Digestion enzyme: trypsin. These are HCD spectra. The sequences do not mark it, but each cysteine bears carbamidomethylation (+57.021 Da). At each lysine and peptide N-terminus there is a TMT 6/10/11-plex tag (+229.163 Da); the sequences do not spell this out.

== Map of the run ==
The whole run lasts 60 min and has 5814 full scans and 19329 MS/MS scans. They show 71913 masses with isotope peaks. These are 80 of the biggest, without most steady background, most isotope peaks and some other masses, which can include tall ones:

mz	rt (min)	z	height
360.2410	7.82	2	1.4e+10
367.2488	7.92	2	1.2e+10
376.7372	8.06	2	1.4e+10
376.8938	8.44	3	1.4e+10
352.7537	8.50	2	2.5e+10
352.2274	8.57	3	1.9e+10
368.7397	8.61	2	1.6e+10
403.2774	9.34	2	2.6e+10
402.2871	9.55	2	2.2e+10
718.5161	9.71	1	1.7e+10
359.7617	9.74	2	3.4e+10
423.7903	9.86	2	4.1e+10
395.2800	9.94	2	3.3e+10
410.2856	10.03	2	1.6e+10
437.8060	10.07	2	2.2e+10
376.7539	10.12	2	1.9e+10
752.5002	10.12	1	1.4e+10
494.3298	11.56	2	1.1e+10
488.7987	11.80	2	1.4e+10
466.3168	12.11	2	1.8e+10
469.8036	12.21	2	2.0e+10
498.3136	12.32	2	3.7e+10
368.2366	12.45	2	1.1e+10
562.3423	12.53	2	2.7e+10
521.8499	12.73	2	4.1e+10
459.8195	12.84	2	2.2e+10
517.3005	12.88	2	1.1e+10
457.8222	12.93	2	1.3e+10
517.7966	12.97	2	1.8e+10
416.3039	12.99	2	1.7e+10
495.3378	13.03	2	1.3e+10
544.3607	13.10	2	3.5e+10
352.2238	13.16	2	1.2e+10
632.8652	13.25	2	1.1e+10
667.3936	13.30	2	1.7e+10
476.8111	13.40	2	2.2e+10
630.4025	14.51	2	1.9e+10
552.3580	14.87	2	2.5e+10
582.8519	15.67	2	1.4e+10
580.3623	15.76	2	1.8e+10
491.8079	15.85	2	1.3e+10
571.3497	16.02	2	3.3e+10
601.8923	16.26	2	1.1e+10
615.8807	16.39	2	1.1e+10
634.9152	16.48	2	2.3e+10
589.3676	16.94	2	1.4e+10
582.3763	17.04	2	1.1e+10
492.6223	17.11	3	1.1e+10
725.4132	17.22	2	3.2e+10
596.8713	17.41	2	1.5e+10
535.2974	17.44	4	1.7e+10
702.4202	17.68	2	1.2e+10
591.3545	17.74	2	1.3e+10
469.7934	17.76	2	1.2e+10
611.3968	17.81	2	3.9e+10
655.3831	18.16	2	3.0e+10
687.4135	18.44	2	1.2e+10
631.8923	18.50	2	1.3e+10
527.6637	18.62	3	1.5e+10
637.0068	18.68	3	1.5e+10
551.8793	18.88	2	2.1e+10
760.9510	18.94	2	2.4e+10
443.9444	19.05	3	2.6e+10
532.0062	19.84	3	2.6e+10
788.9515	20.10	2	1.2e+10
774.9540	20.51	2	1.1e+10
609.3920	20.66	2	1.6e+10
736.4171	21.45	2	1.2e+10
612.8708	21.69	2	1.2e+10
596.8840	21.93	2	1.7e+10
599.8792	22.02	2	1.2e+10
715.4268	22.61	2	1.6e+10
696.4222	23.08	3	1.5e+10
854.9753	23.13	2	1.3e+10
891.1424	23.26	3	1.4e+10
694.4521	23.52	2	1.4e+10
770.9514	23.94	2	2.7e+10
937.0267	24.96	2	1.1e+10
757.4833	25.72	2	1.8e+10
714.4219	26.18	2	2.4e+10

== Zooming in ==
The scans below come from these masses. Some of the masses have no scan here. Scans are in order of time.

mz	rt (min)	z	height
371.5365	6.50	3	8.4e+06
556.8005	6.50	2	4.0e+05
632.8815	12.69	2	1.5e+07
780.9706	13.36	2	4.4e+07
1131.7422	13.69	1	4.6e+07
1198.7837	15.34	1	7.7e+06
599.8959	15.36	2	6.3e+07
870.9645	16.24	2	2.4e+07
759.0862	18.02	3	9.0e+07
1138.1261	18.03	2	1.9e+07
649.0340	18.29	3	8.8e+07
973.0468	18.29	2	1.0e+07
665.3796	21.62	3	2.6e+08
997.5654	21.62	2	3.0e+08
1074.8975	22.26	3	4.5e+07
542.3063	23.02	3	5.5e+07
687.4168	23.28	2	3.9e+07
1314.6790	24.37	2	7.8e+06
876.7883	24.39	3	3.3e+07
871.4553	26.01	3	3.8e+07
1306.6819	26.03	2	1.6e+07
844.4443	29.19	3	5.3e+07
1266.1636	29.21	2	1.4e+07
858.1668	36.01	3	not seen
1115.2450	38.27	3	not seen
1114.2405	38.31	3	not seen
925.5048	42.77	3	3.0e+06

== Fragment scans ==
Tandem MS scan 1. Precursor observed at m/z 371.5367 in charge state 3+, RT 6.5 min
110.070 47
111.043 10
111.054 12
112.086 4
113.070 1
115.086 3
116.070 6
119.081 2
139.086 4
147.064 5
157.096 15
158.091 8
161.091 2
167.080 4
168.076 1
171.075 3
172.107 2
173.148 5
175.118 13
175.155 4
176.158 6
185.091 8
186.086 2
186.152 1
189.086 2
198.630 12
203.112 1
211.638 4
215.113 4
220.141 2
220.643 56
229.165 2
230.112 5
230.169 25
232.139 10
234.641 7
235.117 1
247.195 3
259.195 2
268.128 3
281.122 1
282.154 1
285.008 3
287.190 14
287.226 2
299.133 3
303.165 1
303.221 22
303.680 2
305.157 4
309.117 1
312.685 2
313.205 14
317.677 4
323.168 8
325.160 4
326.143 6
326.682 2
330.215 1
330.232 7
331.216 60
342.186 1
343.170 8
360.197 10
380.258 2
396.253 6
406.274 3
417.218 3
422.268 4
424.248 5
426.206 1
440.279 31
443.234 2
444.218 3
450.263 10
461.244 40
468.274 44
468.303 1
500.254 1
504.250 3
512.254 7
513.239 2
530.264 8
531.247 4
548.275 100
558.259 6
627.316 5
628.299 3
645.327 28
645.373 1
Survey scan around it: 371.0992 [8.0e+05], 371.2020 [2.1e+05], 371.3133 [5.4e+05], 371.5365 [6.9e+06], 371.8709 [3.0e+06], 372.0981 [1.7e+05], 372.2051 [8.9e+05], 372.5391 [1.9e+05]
Proposed sequence: THPSTQGR (0.99)
Fragment ions: 548.275: y5, 331.216: b1, 110.070: imm(H), 468.274: b2, 461.244: y4, 440.279: a2, 645.327: y6, 230.169: intact tag, 303.221: a1, 157.096: internal PS-CO, 175.118: y1, 450.263: b2-H2O, 360.197: y3, 232.139: y2, 530.264: y5-H2O, 185.091: internal PS, 323.168: y6(2+), 343.170: y3-NH3, 158.091: y1-NH3, 234.641: b2(2+), 230.112: internal TQ, 627.316: y6-H2O, 531.247: y5-NH3, 215.113: y2-NH3, 112.086: imm(R-NH3), 317.677: b4-H2O(2+), 167.080: internal PS-H2O, 171.075: internal ST-H2O, 628.299: y6-NH3, 444.218: y4-NH3, 443.234: y4-H2O, 326.682: b4(2+), 189.086: internal ST, 161.091: internal ST-CO, 186.086: internal QG, 235.117: internal HP, 342.186: y3-H2O

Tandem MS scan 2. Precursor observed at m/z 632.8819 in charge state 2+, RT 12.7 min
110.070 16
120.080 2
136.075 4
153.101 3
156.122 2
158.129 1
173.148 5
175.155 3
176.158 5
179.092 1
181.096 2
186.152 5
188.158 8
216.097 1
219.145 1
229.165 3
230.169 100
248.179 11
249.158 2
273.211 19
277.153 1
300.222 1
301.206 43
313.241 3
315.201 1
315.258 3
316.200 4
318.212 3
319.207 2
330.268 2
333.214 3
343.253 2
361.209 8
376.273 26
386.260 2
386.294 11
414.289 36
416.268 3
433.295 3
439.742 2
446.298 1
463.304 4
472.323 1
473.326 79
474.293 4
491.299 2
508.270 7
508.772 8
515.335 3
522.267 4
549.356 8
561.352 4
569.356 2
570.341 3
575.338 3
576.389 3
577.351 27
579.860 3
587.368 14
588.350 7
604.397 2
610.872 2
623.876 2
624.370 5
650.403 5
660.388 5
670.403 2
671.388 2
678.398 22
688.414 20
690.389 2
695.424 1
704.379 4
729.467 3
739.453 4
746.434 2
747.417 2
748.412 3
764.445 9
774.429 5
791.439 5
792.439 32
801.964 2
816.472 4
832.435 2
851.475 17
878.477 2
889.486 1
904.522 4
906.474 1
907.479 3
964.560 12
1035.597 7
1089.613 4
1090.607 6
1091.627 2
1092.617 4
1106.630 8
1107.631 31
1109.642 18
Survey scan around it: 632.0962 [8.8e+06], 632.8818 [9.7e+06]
Proposed sequence: ALYTNPK (0.99)
Fragment ions: 230.169: intact tag, 473.326: y2, 301.206: b1, 414.289: b2, 792.439: b5, 577.351: b3, 376.273: y1, 678.398: b4, 688.414: y4, 273.211: a1, 851.475: y5, 587.368: y3, 964.560: y6, 386.294: a2, 764.445: a5, 549.356: a3, 774.429: b5-H2O, 660.388: b4-H2O, 650.403: a4, 624.370: prec-NH3(2+), 136.075: imm(Y), 570.341: y3-NH3, 249.158: internal LY-CO, 569.356: y3-H2O, 623.876: prec-H2O(2+), 670.403: y4-H2O, 671.388: y4-NH3, 889.486: b6, 277.153: internal LY, 216.097: internal TN

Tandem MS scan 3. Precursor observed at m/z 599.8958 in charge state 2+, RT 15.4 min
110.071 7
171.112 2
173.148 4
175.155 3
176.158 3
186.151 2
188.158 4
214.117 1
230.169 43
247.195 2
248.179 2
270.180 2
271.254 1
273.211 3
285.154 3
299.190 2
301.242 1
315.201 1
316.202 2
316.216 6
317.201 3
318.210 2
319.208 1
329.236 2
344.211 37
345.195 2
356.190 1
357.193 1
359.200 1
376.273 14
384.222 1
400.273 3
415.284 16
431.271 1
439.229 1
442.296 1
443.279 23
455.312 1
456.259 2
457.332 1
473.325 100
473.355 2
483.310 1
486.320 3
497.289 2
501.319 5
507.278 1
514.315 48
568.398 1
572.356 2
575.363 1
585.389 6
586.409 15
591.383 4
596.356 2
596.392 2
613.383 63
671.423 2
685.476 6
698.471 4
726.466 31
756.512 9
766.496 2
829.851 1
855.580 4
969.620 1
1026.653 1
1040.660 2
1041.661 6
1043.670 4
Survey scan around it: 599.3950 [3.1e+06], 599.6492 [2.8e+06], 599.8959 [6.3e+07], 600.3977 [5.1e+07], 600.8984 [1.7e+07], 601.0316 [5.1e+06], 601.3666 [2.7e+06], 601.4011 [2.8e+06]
Proposed sequence: NVAVIPK (0.99)
Fragment ions: 473.325: y2, 613.383: b4, 514.315: b3, 230.169: intact tag, 344.211: b1, 726.466: b5, 443.279: b2, 415.284: a2, 586.409: y3, 376.273: y1, 756.512: y5, 585.389: a4, 316.216: a1, 685.476: y4, 698.471: a5, 591.383: prec-NH3(2+), 855.580: y6, 486.320: a3, 596.356: b4-NH3, 497.289: b3-NH3, 270.180: internal VAV, 171.112: internal VA, 568.398: y3-H2O, 455.312: y2-H2O

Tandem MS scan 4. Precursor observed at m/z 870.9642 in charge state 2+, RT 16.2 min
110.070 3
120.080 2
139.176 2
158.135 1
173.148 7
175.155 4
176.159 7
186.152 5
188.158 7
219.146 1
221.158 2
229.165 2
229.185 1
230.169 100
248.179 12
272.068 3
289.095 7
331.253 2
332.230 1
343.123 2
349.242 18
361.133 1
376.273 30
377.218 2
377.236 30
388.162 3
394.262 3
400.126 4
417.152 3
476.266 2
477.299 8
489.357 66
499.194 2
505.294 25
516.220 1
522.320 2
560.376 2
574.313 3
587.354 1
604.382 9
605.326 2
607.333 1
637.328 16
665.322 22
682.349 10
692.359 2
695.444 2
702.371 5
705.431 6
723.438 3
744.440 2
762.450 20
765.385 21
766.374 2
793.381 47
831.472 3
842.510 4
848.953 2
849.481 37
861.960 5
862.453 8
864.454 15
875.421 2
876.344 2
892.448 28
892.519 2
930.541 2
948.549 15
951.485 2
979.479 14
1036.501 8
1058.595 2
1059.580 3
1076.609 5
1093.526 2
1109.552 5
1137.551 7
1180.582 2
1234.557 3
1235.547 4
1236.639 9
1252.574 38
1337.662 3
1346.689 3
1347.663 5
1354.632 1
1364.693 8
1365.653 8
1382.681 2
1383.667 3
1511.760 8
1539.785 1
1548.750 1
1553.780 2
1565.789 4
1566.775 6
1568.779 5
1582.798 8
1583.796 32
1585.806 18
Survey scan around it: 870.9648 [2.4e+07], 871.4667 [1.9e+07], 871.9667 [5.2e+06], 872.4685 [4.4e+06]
Proposed sequence: FQCQVSGTDLK (0.99)
Fragment ions: 230.169: intact tag, 489.357: y2, 793.381: b4, 1252.574: b9, 849.481: y6, 376.273: y1, 377.236: b1, 892.448: b5, 505.294: b2, 665.322: b3, 765.385: a4, 762.450: y5, 349.242: a1, 637.328: a3, 864.454: a5, 948.549: y7, 979.479: b6, 604.382: y3, 1236.639: y9, 1365.653: b10, 477.299: a2, 862.453: prec-NH3(2+), 1036.501: b7, 1364.693: y10, 1137.551: b8, 289.095: internal QC, 705.431: y4, 861.960: prec-H2O(2+), 1109.552: a8, 1076.609: y8, 1235.547: b9-NH3, 417.152: internal QCQ, 831.472: y6-H2O, 1059.580: y8-NH3, 1346.689: y10-H2O, 1337.662: a10, 388.162: internal CQV, 1234.557: b9-H2O, 744.440: y5-H2O, 951.485: a6, 875.421: b5-NH3, 1058.595: y8-H2O, 930.541: y7-H2O, 120.080: imm(F), 587.354: y3-NH3, 516.220: internal QCQV, 361.133: internal SGTD

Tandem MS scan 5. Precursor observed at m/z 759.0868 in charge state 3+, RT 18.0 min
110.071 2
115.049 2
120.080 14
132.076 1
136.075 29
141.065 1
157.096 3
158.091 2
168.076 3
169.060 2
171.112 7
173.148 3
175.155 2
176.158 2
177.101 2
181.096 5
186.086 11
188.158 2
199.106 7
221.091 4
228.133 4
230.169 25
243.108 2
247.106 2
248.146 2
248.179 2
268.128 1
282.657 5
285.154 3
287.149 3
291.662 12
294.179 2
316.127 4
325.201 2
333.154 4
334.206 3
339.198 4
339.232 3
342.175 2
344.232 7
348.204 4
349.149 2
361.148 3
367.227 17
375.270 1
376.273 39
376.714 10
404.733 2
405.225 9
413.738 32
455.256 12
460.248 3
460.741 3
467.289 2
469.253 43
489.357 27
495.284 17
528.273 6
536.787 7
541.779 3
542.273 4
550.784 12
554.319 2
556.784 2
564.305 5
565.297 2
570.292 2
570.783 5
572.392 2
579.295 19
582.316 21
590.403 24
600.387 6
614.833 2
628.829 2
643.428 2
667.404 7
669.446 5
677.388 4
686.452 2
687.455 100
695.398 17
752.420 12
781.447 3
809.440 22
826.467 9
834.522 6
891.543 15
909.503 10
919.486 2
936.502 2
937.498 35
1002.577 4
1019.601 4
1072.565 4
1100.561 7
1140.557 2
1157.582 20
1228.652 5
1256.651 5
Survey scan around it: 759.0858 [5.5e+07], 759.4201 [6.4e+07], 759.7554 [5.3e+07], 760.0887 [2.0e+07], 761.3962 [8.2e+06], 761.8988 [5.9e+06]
Proposed sequence: HQSLGGQYGVQGFPTIK (0.99)
Fragment ions: 687.455: y4, 469.253: b7(2+), 376.273: y1, 937.498: b7, 136.075: imm(Y), 489.357: y2, 230.169: intact tag, 590.403: y3, 809.440: b6, 582.316: b3, 1157.582: b9, 579.295: b9(2+), 695.398: b4, 367.227: b1, 495.284: b2, 891.543: y6, 120.080: imm(F), 550.784: b8(2+), 752.420: b5, 291.662: b3(2+), 186.086: internal GQ, 376.714: b5(2+), 909.503: a7, 405.225: b6(2+), 171.112: internal LG, 1100.561: b8, 199.106: internal PT, 667.404: a4, 344.232: y4(2+), 834.522: y5, 1256.651: b10, 282.657: b3-H2O(2+), 1228.652: a10, 570.783: b9-NH3(2+), 669.446: y4-H2O, 181.096: internal PT-H2O, 564.305: b3-H2O, 333.154: internal QGF, 1002.577: y7-NH3, 1072.565: a8, 339.198: b4-H2O(2+), 1019.601: y7, 348.204: b4(2+), 221.091: internal YG, 228.133: internal VQ, 677.388: b4-H2O, 542.273: b8-NH3(2+), 339.232: a1, 285.154: internal GVQ, 541.779: b8-H2O(2+), 460.248: b7-H2O(2+), 781.447: a6, 460.741: b7-NH3(2+), 157.096: internal GV, 243.108: internal GGQ, 467.289: a2, 115.049: internal GG, 248.146: b2(2+), 572.392: y3-H2O, 349.149: internal GQY, 158.091: internal GQ-CO, 342.175: internal GVQG, 554.319: a3, 628.829: b10(2+), 110.071: imm(H), 1140.557: b9-NH3, 570.292: b9-H2O(2+), 919.486: b7-H2O

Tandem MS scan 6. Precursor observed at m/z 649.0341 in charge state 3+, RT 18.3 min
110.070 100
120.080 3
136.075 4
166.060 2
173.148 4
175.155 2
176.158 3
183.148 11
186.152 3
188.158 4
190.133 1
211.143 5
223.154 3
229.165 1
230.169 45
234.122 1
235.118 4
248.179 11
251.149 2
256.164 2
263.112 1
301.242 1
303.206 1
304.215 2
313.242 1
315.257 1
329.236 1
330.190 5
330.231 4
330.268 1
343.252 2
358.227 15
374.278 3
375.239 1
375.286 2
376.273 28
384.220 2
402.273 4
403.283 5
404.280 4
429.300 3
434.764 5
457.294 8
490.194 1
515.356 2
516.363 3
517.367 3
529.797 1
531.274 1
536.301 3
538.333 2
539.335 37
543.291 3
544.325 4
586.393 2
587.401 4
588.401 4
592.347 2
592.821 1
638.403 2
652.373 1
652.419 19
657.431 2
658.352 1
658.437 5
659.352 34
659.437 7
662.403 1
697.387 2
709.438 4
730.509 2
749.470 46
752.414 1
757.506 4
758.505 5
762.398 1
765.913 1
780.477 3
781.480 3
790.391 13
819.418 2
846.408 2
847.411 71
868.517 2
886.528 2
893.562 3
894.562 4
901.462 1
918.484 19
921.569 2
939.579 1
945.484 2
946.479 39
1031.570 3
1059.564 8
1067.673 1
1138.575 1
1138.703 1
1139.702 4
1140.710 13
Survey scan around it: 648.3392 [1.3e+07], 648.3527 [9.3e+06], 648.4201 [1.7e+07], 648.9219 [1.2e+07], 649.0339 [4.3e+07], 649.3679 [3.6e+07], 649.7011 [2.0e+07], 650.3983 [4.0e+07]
Proposed sequence: QVSDMGVIHPLYK (0.99)
Fragment ions: 110.070: imm(H), 847.411: b6, 749.470: y4, 230.169: intact tag, 946.479: b7, 539.335: y2, 659.352: b4, 376.273: y1, 918.484: a7, 652.419: y3, 358.227: b1, 790.391: b5, 183.148: internal PL-CO, 1059.564: b8, 457.294: b2, 211.143: internal PL, 136.075: imm(Y), 235.118: internal HP, 544.325: b3, 330.231: a1, 429.300: a2, 223.154: internal IH-CO, 1031.570: a8, 251.149: internal IH, 819.418: a6, 886.528: y5, 375.239: y4(2+), 762.398: a5

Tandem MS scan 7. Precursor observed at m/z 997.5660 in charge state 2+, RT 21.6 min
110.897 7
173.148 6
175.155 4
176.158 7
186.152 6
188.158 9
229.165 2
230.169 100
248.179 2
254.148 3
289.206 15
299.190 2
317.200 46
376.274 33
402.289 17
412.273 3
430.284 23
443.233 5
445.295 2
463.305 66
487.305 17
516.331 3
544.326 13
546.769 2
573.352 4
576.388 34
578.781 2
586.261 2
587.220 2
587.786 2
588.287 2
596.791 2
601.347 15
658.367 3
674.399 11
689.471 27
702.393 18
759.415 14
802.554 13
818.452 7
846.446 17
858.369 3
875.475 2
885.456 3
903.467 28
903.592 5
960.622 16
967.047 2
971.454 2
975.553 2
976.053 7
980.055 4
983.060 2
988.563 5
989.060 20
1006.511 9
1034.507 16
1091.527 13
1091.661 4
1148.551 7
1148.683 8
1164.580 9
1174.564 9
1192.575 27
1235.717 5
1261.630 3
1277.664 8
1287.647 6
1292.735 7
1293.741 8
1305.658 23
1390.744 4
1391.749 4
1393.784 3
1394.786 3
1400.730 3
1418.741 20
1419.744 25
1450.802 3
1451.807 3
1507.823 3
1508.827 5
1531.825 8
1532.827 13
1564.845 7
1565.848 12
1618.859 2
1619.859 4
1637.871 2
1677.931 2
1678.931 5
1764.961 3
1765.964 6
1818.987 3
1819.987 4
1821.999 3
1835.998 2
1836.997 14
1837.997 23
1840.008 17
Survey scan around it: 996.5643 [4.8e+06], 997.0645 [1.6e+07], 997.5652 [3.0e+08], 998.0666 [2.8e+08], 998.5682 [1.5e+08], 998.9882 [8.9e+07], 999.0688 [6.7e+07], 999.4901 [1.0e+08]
Proposed sequence: SLGGGTGSGMGTLLISK (0.85); else SLGGGTGSGMGTLLLSK (0.15)
The sequence fits with Ile and with Leu.
Fragment ions for the leading candidate: 230.169: intact tag, 463.305: y2, 317.200: b1, 576.388: y3, 376.274: y1, 903.467: b9, 1192.575: b12, 689.471: y4, 1419.744: b14 M+1, 1305.658: b13, 430.284: b2, 1418.741: b14, 989.060: prec-NH3(2+), 702.393: b6, 487.305: b3, 846.446: b8, 402.289: a2, 960.622: y7, 1034.507: b10, 601.347: b5, 289.206: a1, 759.415: b7, 802.554: y5, 1091.527: b11, 544.326: b4, 1532.827: b15 M+1, 1565.848: y15 M+1, 674.399: a6, 1164.580: a12, 1174.564: b12-H2O, 1006.511: a10, 1148.683: y9, 1531.825: b15, 1293.741: y11 M+1, 1277.664: a13, 818.452: a8, 1292.735: y11, 1564.845: y15, 1287.647: b13-H2O, 988.563: prec-H2O(2+), 1508.827: y14 M+1, 1235.717: y10, 1391.749: a14 M+1, 1091.661: y8, 1619.859: b16 M+1, 573.352: a5, 1390.744: a14, 1394.786: y12 M+1, 885.456: b9-H2O, 1507.823: y14, 1451.807: y13 M+1, 1450.802: y13, 1400.730: b14-H2O, 516.331: a4, 412.273: b2-H2O, 1393.784: y12, 1618.859: b16, 445.295: y2-H2O, 1677.931: y16, 875.475: a9

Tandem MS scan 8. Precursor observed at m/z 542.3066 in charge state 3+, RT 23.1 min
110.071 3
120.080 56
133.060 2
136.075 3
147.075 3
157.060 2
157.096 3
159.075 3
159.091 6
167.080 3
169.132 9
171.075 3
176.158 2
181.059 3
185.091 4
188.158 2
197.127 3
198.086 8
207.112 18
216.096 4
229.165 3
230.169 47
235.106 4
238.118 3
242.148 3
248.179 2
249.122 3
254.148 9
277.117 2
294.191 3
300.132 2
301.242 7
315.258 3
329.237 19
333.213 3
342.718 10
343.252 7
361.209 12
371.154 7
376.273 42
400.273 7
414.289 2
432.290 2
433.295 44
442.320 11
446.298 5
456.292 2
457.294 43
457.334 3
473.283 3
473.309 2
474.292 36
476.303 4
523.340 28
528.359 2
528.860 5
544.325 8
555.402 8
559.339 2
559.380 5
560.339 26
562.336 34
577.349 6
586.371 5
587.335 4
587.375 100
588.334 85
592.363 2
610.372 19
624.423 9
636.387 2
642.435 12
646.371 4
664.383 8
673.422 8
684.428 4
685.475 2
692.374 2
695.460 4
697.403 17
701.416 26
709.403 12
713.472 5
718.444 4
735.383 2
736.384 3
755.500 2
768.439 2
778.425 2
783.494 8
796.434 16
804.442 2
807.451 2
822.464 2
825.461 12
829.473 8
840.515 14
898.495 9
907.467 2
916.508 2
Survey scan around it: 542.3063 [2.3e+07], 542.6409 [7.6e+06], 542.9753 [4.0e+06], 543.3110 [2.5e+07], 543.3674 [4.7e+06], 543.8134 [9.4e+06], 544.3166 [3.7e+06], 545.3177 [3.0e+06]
Proposed sequence: VAGMLQSFEGK (0.99)
Fragment ions: 588.334: b4, 120.080: imm(F), 230.169: intact tag, 433.295: y2, 457.294: b3, 376.273: y1, 562.336: y3, 560.339: a4, 701.416: b5, 329.237: b1, 207.112: internal SF-CO, 796.434: y5, 709.403: y4, 898.495: b7-H2O, 673.422: a5, 829.473: b6, 198.086: internal QS-H2O, 544.325: y3-H2O, 400.273: b2, 301.242: a1, 235.106: internal SF, 216.096: internal QS, 242.148: internal LQ, 249.122: internal FE-CO, 916.508: b7, 907.467: y6-NH3, 277.117: internal FE, 778.425: y5-H2O, 692.374: y4-NH3

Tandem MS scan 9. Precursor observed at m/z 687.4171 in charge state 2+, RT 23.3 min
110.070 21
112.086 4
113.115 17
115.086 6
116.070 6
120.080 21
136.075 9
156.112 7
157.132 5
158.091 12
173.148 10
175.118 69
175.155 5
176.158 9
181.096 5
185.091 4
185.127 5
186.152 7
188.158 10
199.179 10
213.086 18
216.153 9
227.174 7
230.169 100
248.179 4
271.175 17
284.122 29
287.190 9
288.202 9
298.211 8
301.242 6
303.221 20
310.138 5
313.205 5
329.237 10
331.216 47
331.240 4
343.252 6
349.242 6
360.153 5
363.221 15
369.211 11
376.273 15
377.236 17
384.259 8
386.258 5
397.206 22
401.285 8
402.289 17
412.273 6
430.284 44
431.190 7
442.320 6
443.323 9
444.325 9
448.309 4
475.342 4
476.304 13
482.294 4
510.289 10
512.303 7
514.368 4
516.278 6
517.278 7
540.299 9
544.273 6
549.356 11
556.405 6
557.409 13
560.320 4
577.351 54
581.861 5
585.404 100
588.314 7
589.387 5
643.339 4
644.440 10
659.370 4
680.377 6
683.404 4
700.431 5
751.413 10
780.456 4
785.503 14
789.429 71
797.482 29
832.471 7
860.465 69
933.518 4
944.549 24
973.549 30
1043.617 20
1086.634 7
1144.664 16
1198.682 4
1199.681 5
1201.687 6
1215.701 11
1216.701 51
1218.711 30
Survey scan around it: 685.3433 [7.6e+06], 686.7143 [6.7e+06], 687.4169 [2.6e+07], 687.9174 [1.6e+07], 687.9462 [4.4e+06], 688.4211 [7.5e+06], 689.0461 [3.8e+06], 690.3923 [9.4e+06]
Proposed sequence: TVFPDAIIIR (0.99)
Fragment ions: 585.404: y5, 230.169: intact tag, 789.429: b5, 175.118: y1, 860.465: b6, 577.351: b3, 331.216: b1, 430.284: b2, 973.549: b7, 797.482: y7, 284.122: internal PDA, 944.549: y8, 397.206: internal PDAI, 120.080: imm(F), 1043.617: y9, 303.221: a1, 213.086: internal PD, 271.175: y2-NH3, 402.289: a2, 158.091: y1-NH3, 549.356: a3, 199.179: internal II-CO, 510.289: internal PDAII, 288.202: y2, 384.259: y3-NH3, 298.211: internal AII, 401.285: y3, 227.174: internal II, 1086.634: b8, 431.190: internal FPDA, 832.471: a6, 412.273: b2-H2O, 185.127: internal AI, 700.431: y6, 360.153: internal FPD, 157.132: internal AI-CO, 514.368: y4, 683.404: y6-NH3, 185.091: internal PD-CO, 780.456: y7-NH3, 112.086: imm(R-NH3)

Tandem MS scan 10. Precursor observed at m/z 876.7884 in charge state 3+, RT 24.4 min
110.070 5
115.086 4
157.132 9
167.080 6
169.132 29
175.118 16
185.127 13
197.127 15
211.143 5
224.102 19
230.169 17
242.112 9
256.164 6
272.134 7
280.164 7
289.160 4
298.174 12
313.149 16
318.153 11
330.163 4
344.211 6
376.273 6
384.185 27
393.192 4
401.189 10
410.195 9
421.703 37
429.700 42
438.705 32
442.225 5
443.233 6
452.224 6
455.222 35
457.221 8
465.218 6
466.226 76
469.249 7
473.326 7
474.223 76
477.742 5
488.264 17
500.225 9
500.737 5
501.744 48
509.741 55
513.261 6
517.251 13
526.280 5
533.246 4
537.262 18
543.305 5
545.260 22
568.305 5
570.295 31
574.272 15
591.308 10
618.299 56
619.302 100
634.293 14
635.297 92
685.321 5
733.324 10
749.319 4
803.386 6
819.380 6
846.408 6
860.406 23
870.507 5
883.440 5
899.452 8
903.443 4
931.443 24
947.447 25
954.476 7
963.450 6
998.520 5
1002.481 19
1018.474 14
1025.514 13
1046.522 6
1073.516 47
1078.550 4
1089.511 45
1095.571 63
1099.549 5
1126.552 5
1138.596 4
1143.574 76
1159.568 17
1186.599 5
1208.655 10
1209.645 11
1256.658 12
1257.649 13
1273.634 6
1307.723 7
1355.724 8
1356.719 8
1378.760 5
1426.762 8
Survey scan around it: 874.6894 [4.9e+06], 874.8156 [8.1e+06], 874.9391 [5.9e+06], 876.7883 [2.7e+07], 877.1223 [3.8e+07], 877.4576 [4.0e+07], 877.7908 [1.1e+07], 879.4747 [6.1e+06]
Proposed sequence: NSGM[+15.9949]PSGAAAIAVLPVTLDTPMNR (0.99)
Fragment ions: 635.297: b4, 1143.574: y10, 618.299: y5, 1089.511: b10, 455.222: internal PSGAAA, 384.185: internal PSGAA, 947.447: b8, 224.102: internal PSG-H2O, 230.169: intact tag, 488.264: b3, 175.118: y1, 313.149: internal PSGA, 1018.474: b9, 517.251: y4, 1025.514: b10-CH4SO, 1256.658: y11, 298.174: internal PVT, 733.324: y6, 500.225: y4-NH3, 242.112: internal PSG, 1356.719: y12 M+1, 1426.762: y13, 1355.724: y12, 954.476: b9-CH4SO, 280.164: internal PVT-H2O, 272.134: y2-NH3, 846.408: y7, 256.164: internal AAI, 819.380: b6, 1046.522: y9, 1273.634: b12, 344.211: b1, 883.440: b8-CH4SO, 1126.552: y10-NH3, 526.280: internal PVTLD, 289.160: y2, 1138.596: b11-CH4SO, 330.163: internal TLD

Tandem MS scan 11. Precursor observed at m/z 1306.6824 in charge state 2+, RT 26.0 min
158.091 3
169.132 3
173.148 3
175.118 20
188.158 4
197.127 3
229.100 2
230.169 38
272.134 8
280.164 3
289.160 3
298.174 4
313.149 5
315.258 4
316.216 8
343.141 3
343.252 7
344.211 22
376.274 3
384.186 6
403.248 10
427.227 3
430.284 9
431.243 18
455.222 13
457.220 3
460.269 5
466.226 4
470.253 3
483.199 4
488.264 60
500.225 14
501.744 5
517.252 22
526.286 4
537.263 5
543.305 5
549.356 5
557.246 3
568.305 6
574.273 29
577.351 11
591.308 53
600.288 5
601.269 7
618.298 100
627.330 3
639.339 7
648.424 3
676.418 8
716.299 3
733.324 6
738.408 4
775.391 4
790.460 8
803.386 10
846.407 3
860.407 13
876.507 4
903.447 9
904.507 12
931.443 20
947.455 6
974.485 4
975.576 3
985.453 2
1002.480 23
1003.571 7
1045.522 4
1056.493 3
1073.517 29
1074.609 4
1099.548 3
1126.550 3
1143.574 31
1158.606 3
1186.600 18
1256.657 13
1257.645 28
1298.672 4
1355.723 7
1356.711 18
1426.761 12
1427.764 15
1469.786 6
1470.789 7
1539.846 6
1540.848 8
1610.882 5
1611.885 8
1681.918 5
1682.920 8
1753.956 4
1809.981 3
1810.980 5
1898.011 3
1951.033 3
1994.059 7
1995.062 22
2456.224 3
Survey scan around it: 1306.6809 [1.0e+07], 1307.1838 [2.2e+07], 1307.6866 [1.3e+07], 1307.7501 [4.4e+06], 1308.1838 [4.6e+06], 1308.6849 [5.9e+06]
Against scan 10, the neutral mass is about 15.99 Da lighter. Recurring here: that scan's y4, y5, y6, y7, y10, y11, y12 and y13. Shifted by that mass: that scan's b6 to 803.386, b8 to 931.443, b9 to 1002.480, b10 to 1073.517, b12 to 1257.645.
Proposed sequence: NSGMPSGAAAIAVLPVTLDTPMNR (0.99)
Fragment ions: 618.298: y5, 488.264: b3, 230.169: intact tag, 1143.574: y10, 1073.517: b10, 1257.645: b12, 1002.480: b9, 1995.062: b19, 344.211: b1, 517.252: y4, 175.118: y1, 931.443: b8, 1356.711: b13, 431.243: b2, 1186.600: b11, 1427.764: y13 M+1, 500.225: y4-NH3, 1256.657: y11, 455.222: internal PSGAAA, 860.407: b7, 1426.761: y13, 803.386: b6, 403.248: a2, 903.447: a8, 316.216: a1, 1611.885: y15 M+1, 1682.920: y16 M+1, 1540.848: y14 M+1, 272.134: y2-NH3, 601.269: y5-NH3, 1994.059: y20, 1355.723: y12, 1470.789: b14 M+1, 1469.786: b14, 384.186: internal PSGAA, 733.324: y6, 1539.846: y14, 947.455: y8, 1610.882: y15, 313.149: internal PSGA, 460.269: a3, 1810.980: y18 M+1, 600.288: y5-H2O, 1681.918: y16, 526.286: internal PVTLD, 775.391: a6, 298.174: internal PVT, 1045.522: a10, 974.485: a9, 1158.606: a11, 470.253: b3-H2O, 1056.493: b10-NH3, 1126.550: y10-NH3, 289.160: y2, 846.407: y7, 627.330: internal PVTLDT, 169.132: internal PV-CO, 158.091: y1-NH3, 716.299: y6-NH3, 343.141: internal PMN, 1809.981: y18, 197.127: internal PV, 280.164: internal PVT-H2O, 985.453: b9-NH3, 229.100: internal MP

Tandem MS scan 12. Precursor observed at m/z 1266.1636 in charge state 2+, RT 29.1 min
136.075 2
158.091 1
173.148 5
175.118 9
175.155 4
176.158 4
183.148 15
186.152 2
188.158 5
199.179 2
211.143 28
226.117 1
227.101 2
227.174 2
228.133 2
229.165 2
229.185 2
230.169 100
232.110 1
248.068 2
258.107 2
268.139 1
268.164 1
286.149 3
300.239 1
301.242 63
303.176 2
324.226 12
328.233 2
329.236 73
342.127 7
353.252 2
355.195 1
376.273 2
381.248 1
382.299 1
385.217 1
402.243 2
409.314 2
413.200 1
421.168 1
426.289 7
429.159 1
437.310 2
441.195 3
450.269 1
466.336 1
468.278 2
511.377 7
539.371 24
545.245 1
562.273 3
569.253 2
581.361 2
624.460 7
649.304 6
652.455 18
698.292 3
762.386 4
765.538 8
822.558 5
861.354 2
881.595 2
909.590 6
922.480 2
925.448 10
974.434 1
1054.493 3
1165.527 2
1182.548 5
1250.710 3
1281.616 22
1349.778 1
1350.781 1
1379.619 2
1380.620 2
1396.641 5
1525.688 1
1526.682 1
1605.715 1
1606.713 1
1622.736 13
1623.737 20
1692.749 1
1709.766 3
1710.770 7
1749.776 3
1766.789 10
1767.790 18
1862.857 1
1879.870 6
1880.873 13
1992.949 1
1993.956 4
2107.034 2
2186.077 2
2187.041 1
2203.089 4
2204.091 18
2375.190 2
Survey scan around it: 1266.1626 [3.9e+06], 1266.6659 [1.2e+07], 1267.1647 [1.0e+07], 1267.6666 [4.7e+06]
Proposed sequence: VPLILGSPEDVQEYLSCVQR (0.99)
Fragment ions: 230.169: intact tag, 329.236: b1, 301.242: a1, 211.143: internal PL, 539.371: b3, 1281.616: y10, 1623.737: y13 M+1, 652.455: b4, 1767.790: y15 M+1, 183.148: internal PL-CO, 1622.736: y13, 324.226: internal PLI, 1766.789: y15, 925.448: y7, 175.118: y1, 765.538: b5, 342.127: internal PED, 624.460: a4, 426.289: b2, 511.377: a3, 909.590: b7, 649.304: y5, 1879.870: y16, 1396.641: y11, 1182.548: y9, 822.558: b6, 762.386: y6, 2203.089: y19, 1054.493: y8, 1709.766: y14, 441.195: internal PEDV, 562.273: y4, 698.292: internal PEDVQE, 1250.710: b10, 286.149: y2-NH3, 1749.776: y15-NH3, 303.176: y2, 402.243: y3, 569.253: internal PEDVQ, 2186.077: y19-NH3, 199.179: internal LI-CO, 136.075: imm(Y), 881.595: a7, 227.101: internal PE, 227.174: internal LI, 437.310: internal PLIL, 248.068: internal SC, 258.107: internal QE, 1165.527: y9-NH3, 581.361: internal PLILGS, 1380.620: y11-NH3 M+1, 1379.619: y11-NH3, 228.133: internal VQ, 1350.781: b11 M+1, 1526.682: y12 M+1, 429.159: internal SPED, 545.245: y4-NH3, 355.195: internal LGSP, 1992.949: y17, 1349.778: b11, 385.217: y3-NH3, 421.168: internal QEY, 1862.857: y16-NH3, 158.091: y1-NH3, 1606.713: y13-NH3 M+1, 1525.688: y12, 1692.749: y14-NH3, 1605.715: y13-NH3

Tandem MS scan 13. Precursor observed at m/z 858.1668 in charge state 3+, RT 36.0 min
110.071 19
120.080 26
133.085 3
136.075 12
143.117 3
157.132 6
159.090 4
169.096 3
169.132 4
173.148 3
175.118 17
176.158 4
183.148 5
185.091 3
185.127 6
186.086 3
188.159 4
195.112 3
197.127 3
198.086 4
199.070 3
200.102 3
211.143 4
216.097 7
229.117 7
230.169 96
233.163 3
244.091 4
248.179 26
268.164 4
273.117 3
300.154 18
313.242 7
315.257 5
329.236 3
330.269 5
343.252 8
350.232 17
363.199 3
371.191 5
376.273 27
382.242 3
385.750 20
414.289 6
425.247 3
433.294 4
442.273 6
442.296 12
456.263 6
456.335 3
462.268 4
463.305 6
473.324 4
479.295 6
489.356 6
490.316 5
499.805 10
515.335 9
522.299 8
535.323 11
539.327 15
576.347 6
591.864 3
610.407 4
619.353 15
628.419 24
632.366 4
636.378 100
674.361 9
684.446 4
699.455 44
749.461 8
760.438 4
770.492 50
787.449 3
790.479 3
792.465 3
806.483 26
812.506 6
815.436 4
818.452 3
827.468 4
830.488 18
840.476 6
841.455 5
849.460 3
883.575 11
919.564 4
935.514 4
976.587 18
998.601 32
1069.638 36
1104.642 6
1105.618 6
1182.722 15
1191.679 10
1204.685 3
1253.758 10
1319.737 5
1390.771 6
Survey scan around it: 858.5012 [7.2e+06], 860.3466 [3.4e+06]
Proposed sequence: LATLAALDALAQSQGLGLPPPAVR (0.99)
Fragment ions: 636.378: y6, 230.169: intact tag, 770.492: b6, 699.455: b5, 1069.638: b9, 998.601: b8, 806.483: y8, 628.419: b4, 300.154: internal ALD, 976.587: y10, 175.118: y1, 1182.722: b10, 619.353: y6-NH3, 539.327: y5, 883.575: b7, 1253.758: b11, 1191.679: y12, 515.335: b3, 343.252: b1, 522.299: y5-NH3, 749.461: y7, 229.117: internal LD, 216.097: internal QS, 157.132: internal LA-CO, 414.289: b2, 1104.642: y11, 1390.771: y14, 442.273: y4, 185.127: internal LA, 183.148: internal LP-CO, 371.191: internal AALD, 315.257: a1, 1319.737: y13, 462.268: internal PPPAV, 919.564: y9, 268.164: internal GLP, 198.086: internal QS-H2O, 211.143: internal LP, 610.407: b4-H2O, 363.199: internal PPPA, 273.117: internal SQG, 169.096: internal PA, 425.247: y4-NH3, 186.086: internal QG, 200.102: internal AQ, 195.112: internal PP

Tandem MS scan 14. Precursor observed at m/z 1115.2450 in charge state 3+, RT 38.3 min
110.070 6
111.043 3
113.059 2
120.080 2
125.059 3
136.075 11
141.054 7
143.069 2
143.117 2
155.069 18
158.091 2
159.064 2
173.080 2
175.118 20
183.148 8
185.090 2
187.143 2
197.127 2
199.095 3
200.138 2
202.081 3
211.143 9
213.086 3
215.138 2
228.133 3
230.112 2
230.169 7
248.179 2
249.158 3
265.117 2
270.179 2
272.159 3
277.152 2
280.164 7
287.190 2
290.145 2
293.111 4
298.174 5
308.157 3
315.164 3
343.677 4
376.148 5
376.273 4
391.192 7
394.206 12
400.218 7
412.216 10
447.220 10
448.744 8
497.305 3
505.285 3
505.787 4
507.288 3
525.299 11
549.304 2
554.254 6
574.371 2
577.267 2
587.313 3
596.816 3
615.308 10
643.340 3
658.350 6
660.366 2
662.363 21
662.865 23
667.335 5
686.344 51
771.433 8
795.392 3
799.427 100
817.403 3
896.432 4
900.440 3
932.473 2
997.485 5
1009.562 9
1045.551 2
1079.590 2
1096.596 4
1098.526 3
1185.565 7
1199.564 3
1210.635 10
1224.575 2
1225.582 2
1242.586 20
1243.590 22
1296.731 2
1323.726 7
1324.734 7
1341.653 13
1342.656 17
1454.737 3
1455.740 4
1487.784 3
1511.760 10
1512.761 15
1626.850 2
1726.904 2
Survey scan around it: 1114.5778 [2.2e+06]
Proposed sequence: GCPAALPLSNLYETLGIVGSTTTQLYTDR via the M+3 peak (0.99)
Fragment ions: 799.427: b6, 686.344: b5, 1243.590: y11 M+1, 1242.586: y11, 175.118: y1, 1342.656: y12 M+1, 1512.761: y14 M+1, 1341.653: y12, 525.299: internal PLSNL, 136.075: imm(Y), 1511.760: y14, 615.308: b4, 412.216: internal PLSN, 1210.635: b10, 447.220: b2, 211.143: internal LP, 1009.562: b8, 771.433: a6, 183.148: internal LP-CO, 230.169: intact tag, 391.192: y3, 1185.565: y10, 280.164: internal PLS-H2O, 1324.734: b11 M+1, 1323.726: b11, 658.350: a5, 554.254: y4, 667.335: y5, 997.485: y8, 298.174: internal PLS, 293.111: internal YE, 1096.596: b9, 1455.740: y13 M+1, 896.432: y7, 272.159: internal TLG, 202.081: internal SN, 315.164: internal LSN, 1098.526: y9, 1454.737: y13, 587.313: a4, 249.158: internal LY-CO, 795.392: y6, 228.133: internal NL, 230.112: internal TQ, 1225.582: y11-H2O M+1, 277.152: internal LY, 1224.575: y11-H2O, 200.138: internal NL-CO, 158.091: y1-NH3, 187.143: internal TL-CO, 215.138: internal TL, 265.117: internal YT, 270.179: internal GIV, 287.190: b1, 197.127: internal TL-H2O, 290.145: y2

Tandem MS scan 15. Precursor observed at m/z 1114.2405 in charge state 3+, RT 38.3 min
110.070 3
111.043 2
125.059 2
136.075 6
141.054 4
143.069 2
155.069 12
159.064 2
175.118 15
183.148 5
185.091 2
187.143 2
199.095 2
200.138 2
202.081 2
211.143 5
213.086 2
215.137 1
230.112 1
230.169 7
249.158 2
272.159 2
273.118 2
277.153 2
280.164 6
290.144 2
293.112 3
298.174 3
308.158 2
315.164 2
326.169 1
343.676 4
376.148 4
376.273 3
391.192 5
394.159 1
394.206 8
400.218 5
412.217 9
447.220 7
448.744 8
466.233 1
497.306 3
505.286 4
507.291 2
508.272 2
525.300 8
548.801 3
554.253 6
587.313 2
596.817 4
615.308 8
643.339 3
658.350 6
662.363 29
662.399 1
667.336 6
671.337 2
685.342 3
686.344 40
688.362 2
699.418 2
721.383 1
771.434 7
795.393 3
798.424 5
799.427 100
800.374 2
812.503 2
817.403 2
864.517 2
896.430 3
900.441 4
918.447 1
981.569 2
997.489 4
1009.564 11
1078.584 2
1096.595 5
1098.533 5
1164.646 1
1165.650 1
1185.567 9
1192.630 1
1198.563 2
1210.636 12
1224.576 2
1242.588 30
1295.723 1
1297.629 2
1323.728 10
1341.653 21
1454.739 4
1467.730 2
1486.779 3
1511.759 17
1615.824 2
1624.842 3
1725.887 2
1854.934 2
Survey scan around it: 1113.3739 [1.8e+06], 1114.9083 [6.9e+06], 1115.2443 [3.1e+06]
Proposed sequence: GCPAALPLSNLYETLGIVGSTTTQLYTDR (0.99)
Fragment ions: 799.427: b6, 686.344: b5, 1242.588: y11, 1341.653: y12, 1511.759: y14, 175.118: y1, 1210.636: b10, 1009.564: b8, 1323.728: b11, 1185.567: y10, 412.217: internal PLSN, 615.308: b4, 525.300: internal PLSNL, 230.169: intact tag, 771.434: a6, 447.220: b2, 136.075: imm(Y), 280.164: internal PLS-H2O, 554.253: y4, 658.350: a5, 667.336: y5, 391.192: y3, 183.148: internal LP-CO, 211.143: internal LP, 1096.595: b9, 1098.533: y9, 1454.739: y13, 997.489: y8, 376.148: internal YET-H2O, 298.174: internal PLS, 1624.842: y15, 1486.779: b12, 293.112: internal YE, 795.393: y6, 202.081: internal SN, 315.164: internal LSN, 587.313: a4, 688.362: internal PLSNLY, 981.569: a8, 290.144: y2, 1224.576: y11-H2O, 272.159: internal TLG, 1615.824: b13, 1725.887: y16, 277.153: internal LY, 249.158: internal LY-CO, 1078.584: b9-H2O, 671.337: y12(2+), 1854.934: y17, 273.118: y2-NH3, 187.143: internal TL-CO, 230.112: internal TQ, 215.137: internal TL, 394.159: internal YET, 1192.630: b10-H2O, 1295.723: a11

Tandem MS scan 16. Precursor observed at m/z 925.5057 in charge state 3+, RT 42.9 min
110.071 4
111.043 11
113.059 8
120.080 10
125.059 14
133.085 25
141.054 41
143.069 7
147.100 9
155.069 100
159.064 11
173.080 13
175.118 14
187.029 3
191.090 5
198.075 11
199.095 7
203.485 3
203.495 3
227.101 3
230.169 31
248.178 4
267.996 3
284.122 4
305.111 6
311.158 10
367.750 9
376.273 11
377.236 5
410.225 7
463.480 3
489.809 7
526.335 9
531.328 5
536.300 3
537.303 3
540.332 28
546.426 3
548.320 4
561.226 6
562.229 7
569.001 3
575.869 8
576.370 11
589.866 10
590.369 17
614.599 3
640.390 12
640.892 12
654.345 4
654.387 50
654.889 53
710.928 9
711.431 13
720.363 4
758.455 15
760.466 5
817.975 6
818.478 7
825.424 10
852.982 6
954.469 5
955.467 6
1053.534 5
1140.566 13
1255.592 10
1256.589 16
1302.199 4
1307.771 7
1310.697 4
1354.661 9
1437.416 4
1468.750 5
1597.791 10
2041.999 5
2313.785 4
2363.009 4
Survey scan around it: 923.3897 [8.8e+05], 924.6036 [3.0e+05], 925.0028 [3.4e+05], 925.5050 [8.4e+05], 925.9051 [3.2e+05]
Proposed sequence: FKPFTVEIVDSVEAYATMLR (0.99)
Fragment ions: 654.889: b7(2+) M+1, 654.387: b7(2+), 230.169: intact tag, 540.332: b5(2+), 175.118: y1, 711.431: b8(2+) M+1, 1140.566: y10, 589.866: b6(2+), 1255.592: y11, 120.080: imm(F), 825.424: y7, 1354.661: y12, 367.750: b2(2+), 710.928: b8(2+), 818.478: b10(2+) M+1, 1307.771: b7, 489.809: b4(2+), 955.467: y8 M+1, 817.975: b10(2+), 852.982: b11-NH3(2+), 954.469: y8, 760.466: b9(2+), 531.328: b5-H2O(2+), 1053.534: y9, 377.236: b1

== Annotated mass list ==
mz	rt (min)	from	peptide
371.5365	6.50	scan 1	THPSTQGR
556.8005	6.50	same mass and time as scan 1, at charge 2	THPSTQGR
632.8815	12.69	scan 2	ALYTNPK
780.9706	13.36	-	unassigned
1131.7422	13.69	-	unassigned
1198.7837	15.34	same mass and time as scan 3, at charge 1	NVAVIPK
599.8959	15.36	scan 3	NVAVIPK
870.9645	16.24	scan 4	FQCQVSGTDLK
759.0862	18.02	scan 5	HQSLGGQYGVQGFPTIK
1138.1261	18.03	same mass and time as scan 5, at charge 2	HQSLGGQYGVQGFPTIK
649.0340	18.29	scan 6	QVSDMGVIHPLYK
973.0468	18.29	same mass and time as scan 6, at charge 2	QVSDMGVIHPLYK
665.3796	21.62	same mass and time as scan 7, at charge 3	SLGGGTGSGMGTLLISK
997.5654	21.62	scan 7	SLGGGTGSGMGTLLISK
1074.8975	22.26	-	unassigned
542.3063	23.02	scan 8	VAGMLQSFEGK
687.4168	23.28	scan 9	TVFPDAIIIR
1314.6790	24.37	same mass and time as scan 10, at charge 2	NSGM[+15.9949]PSGAAAIAVLPVTLDTPMNR
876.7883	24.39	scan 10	NSGM[+15.9949]PSGAAAIAVLPVTLDTPMNR
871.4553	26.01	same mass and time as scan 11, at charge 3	NSGMPSGAAAIAVLPVTLDTPMNR
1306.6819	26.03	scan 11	NSGMPSGAAAIAVLPVTLDTPMNR
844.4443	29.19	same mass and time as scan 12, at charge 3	VPLILGSPEDVQEYLSCVQR
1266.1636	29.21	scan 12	VPLILGSPEDVQEYLSCVQR
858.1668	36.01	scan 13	LATLAALDALAQSQGLGLPPPAVR
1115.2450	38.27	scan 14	GCPAALPLSNLYETLGIVGSTTTQLYTDR via the M+3 peak
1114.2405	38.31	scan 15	GCPAALPLSNLYETLGIVGSTTTQLYTDR
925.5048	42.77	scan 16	FKPFTVEIVDSVEAYATMLR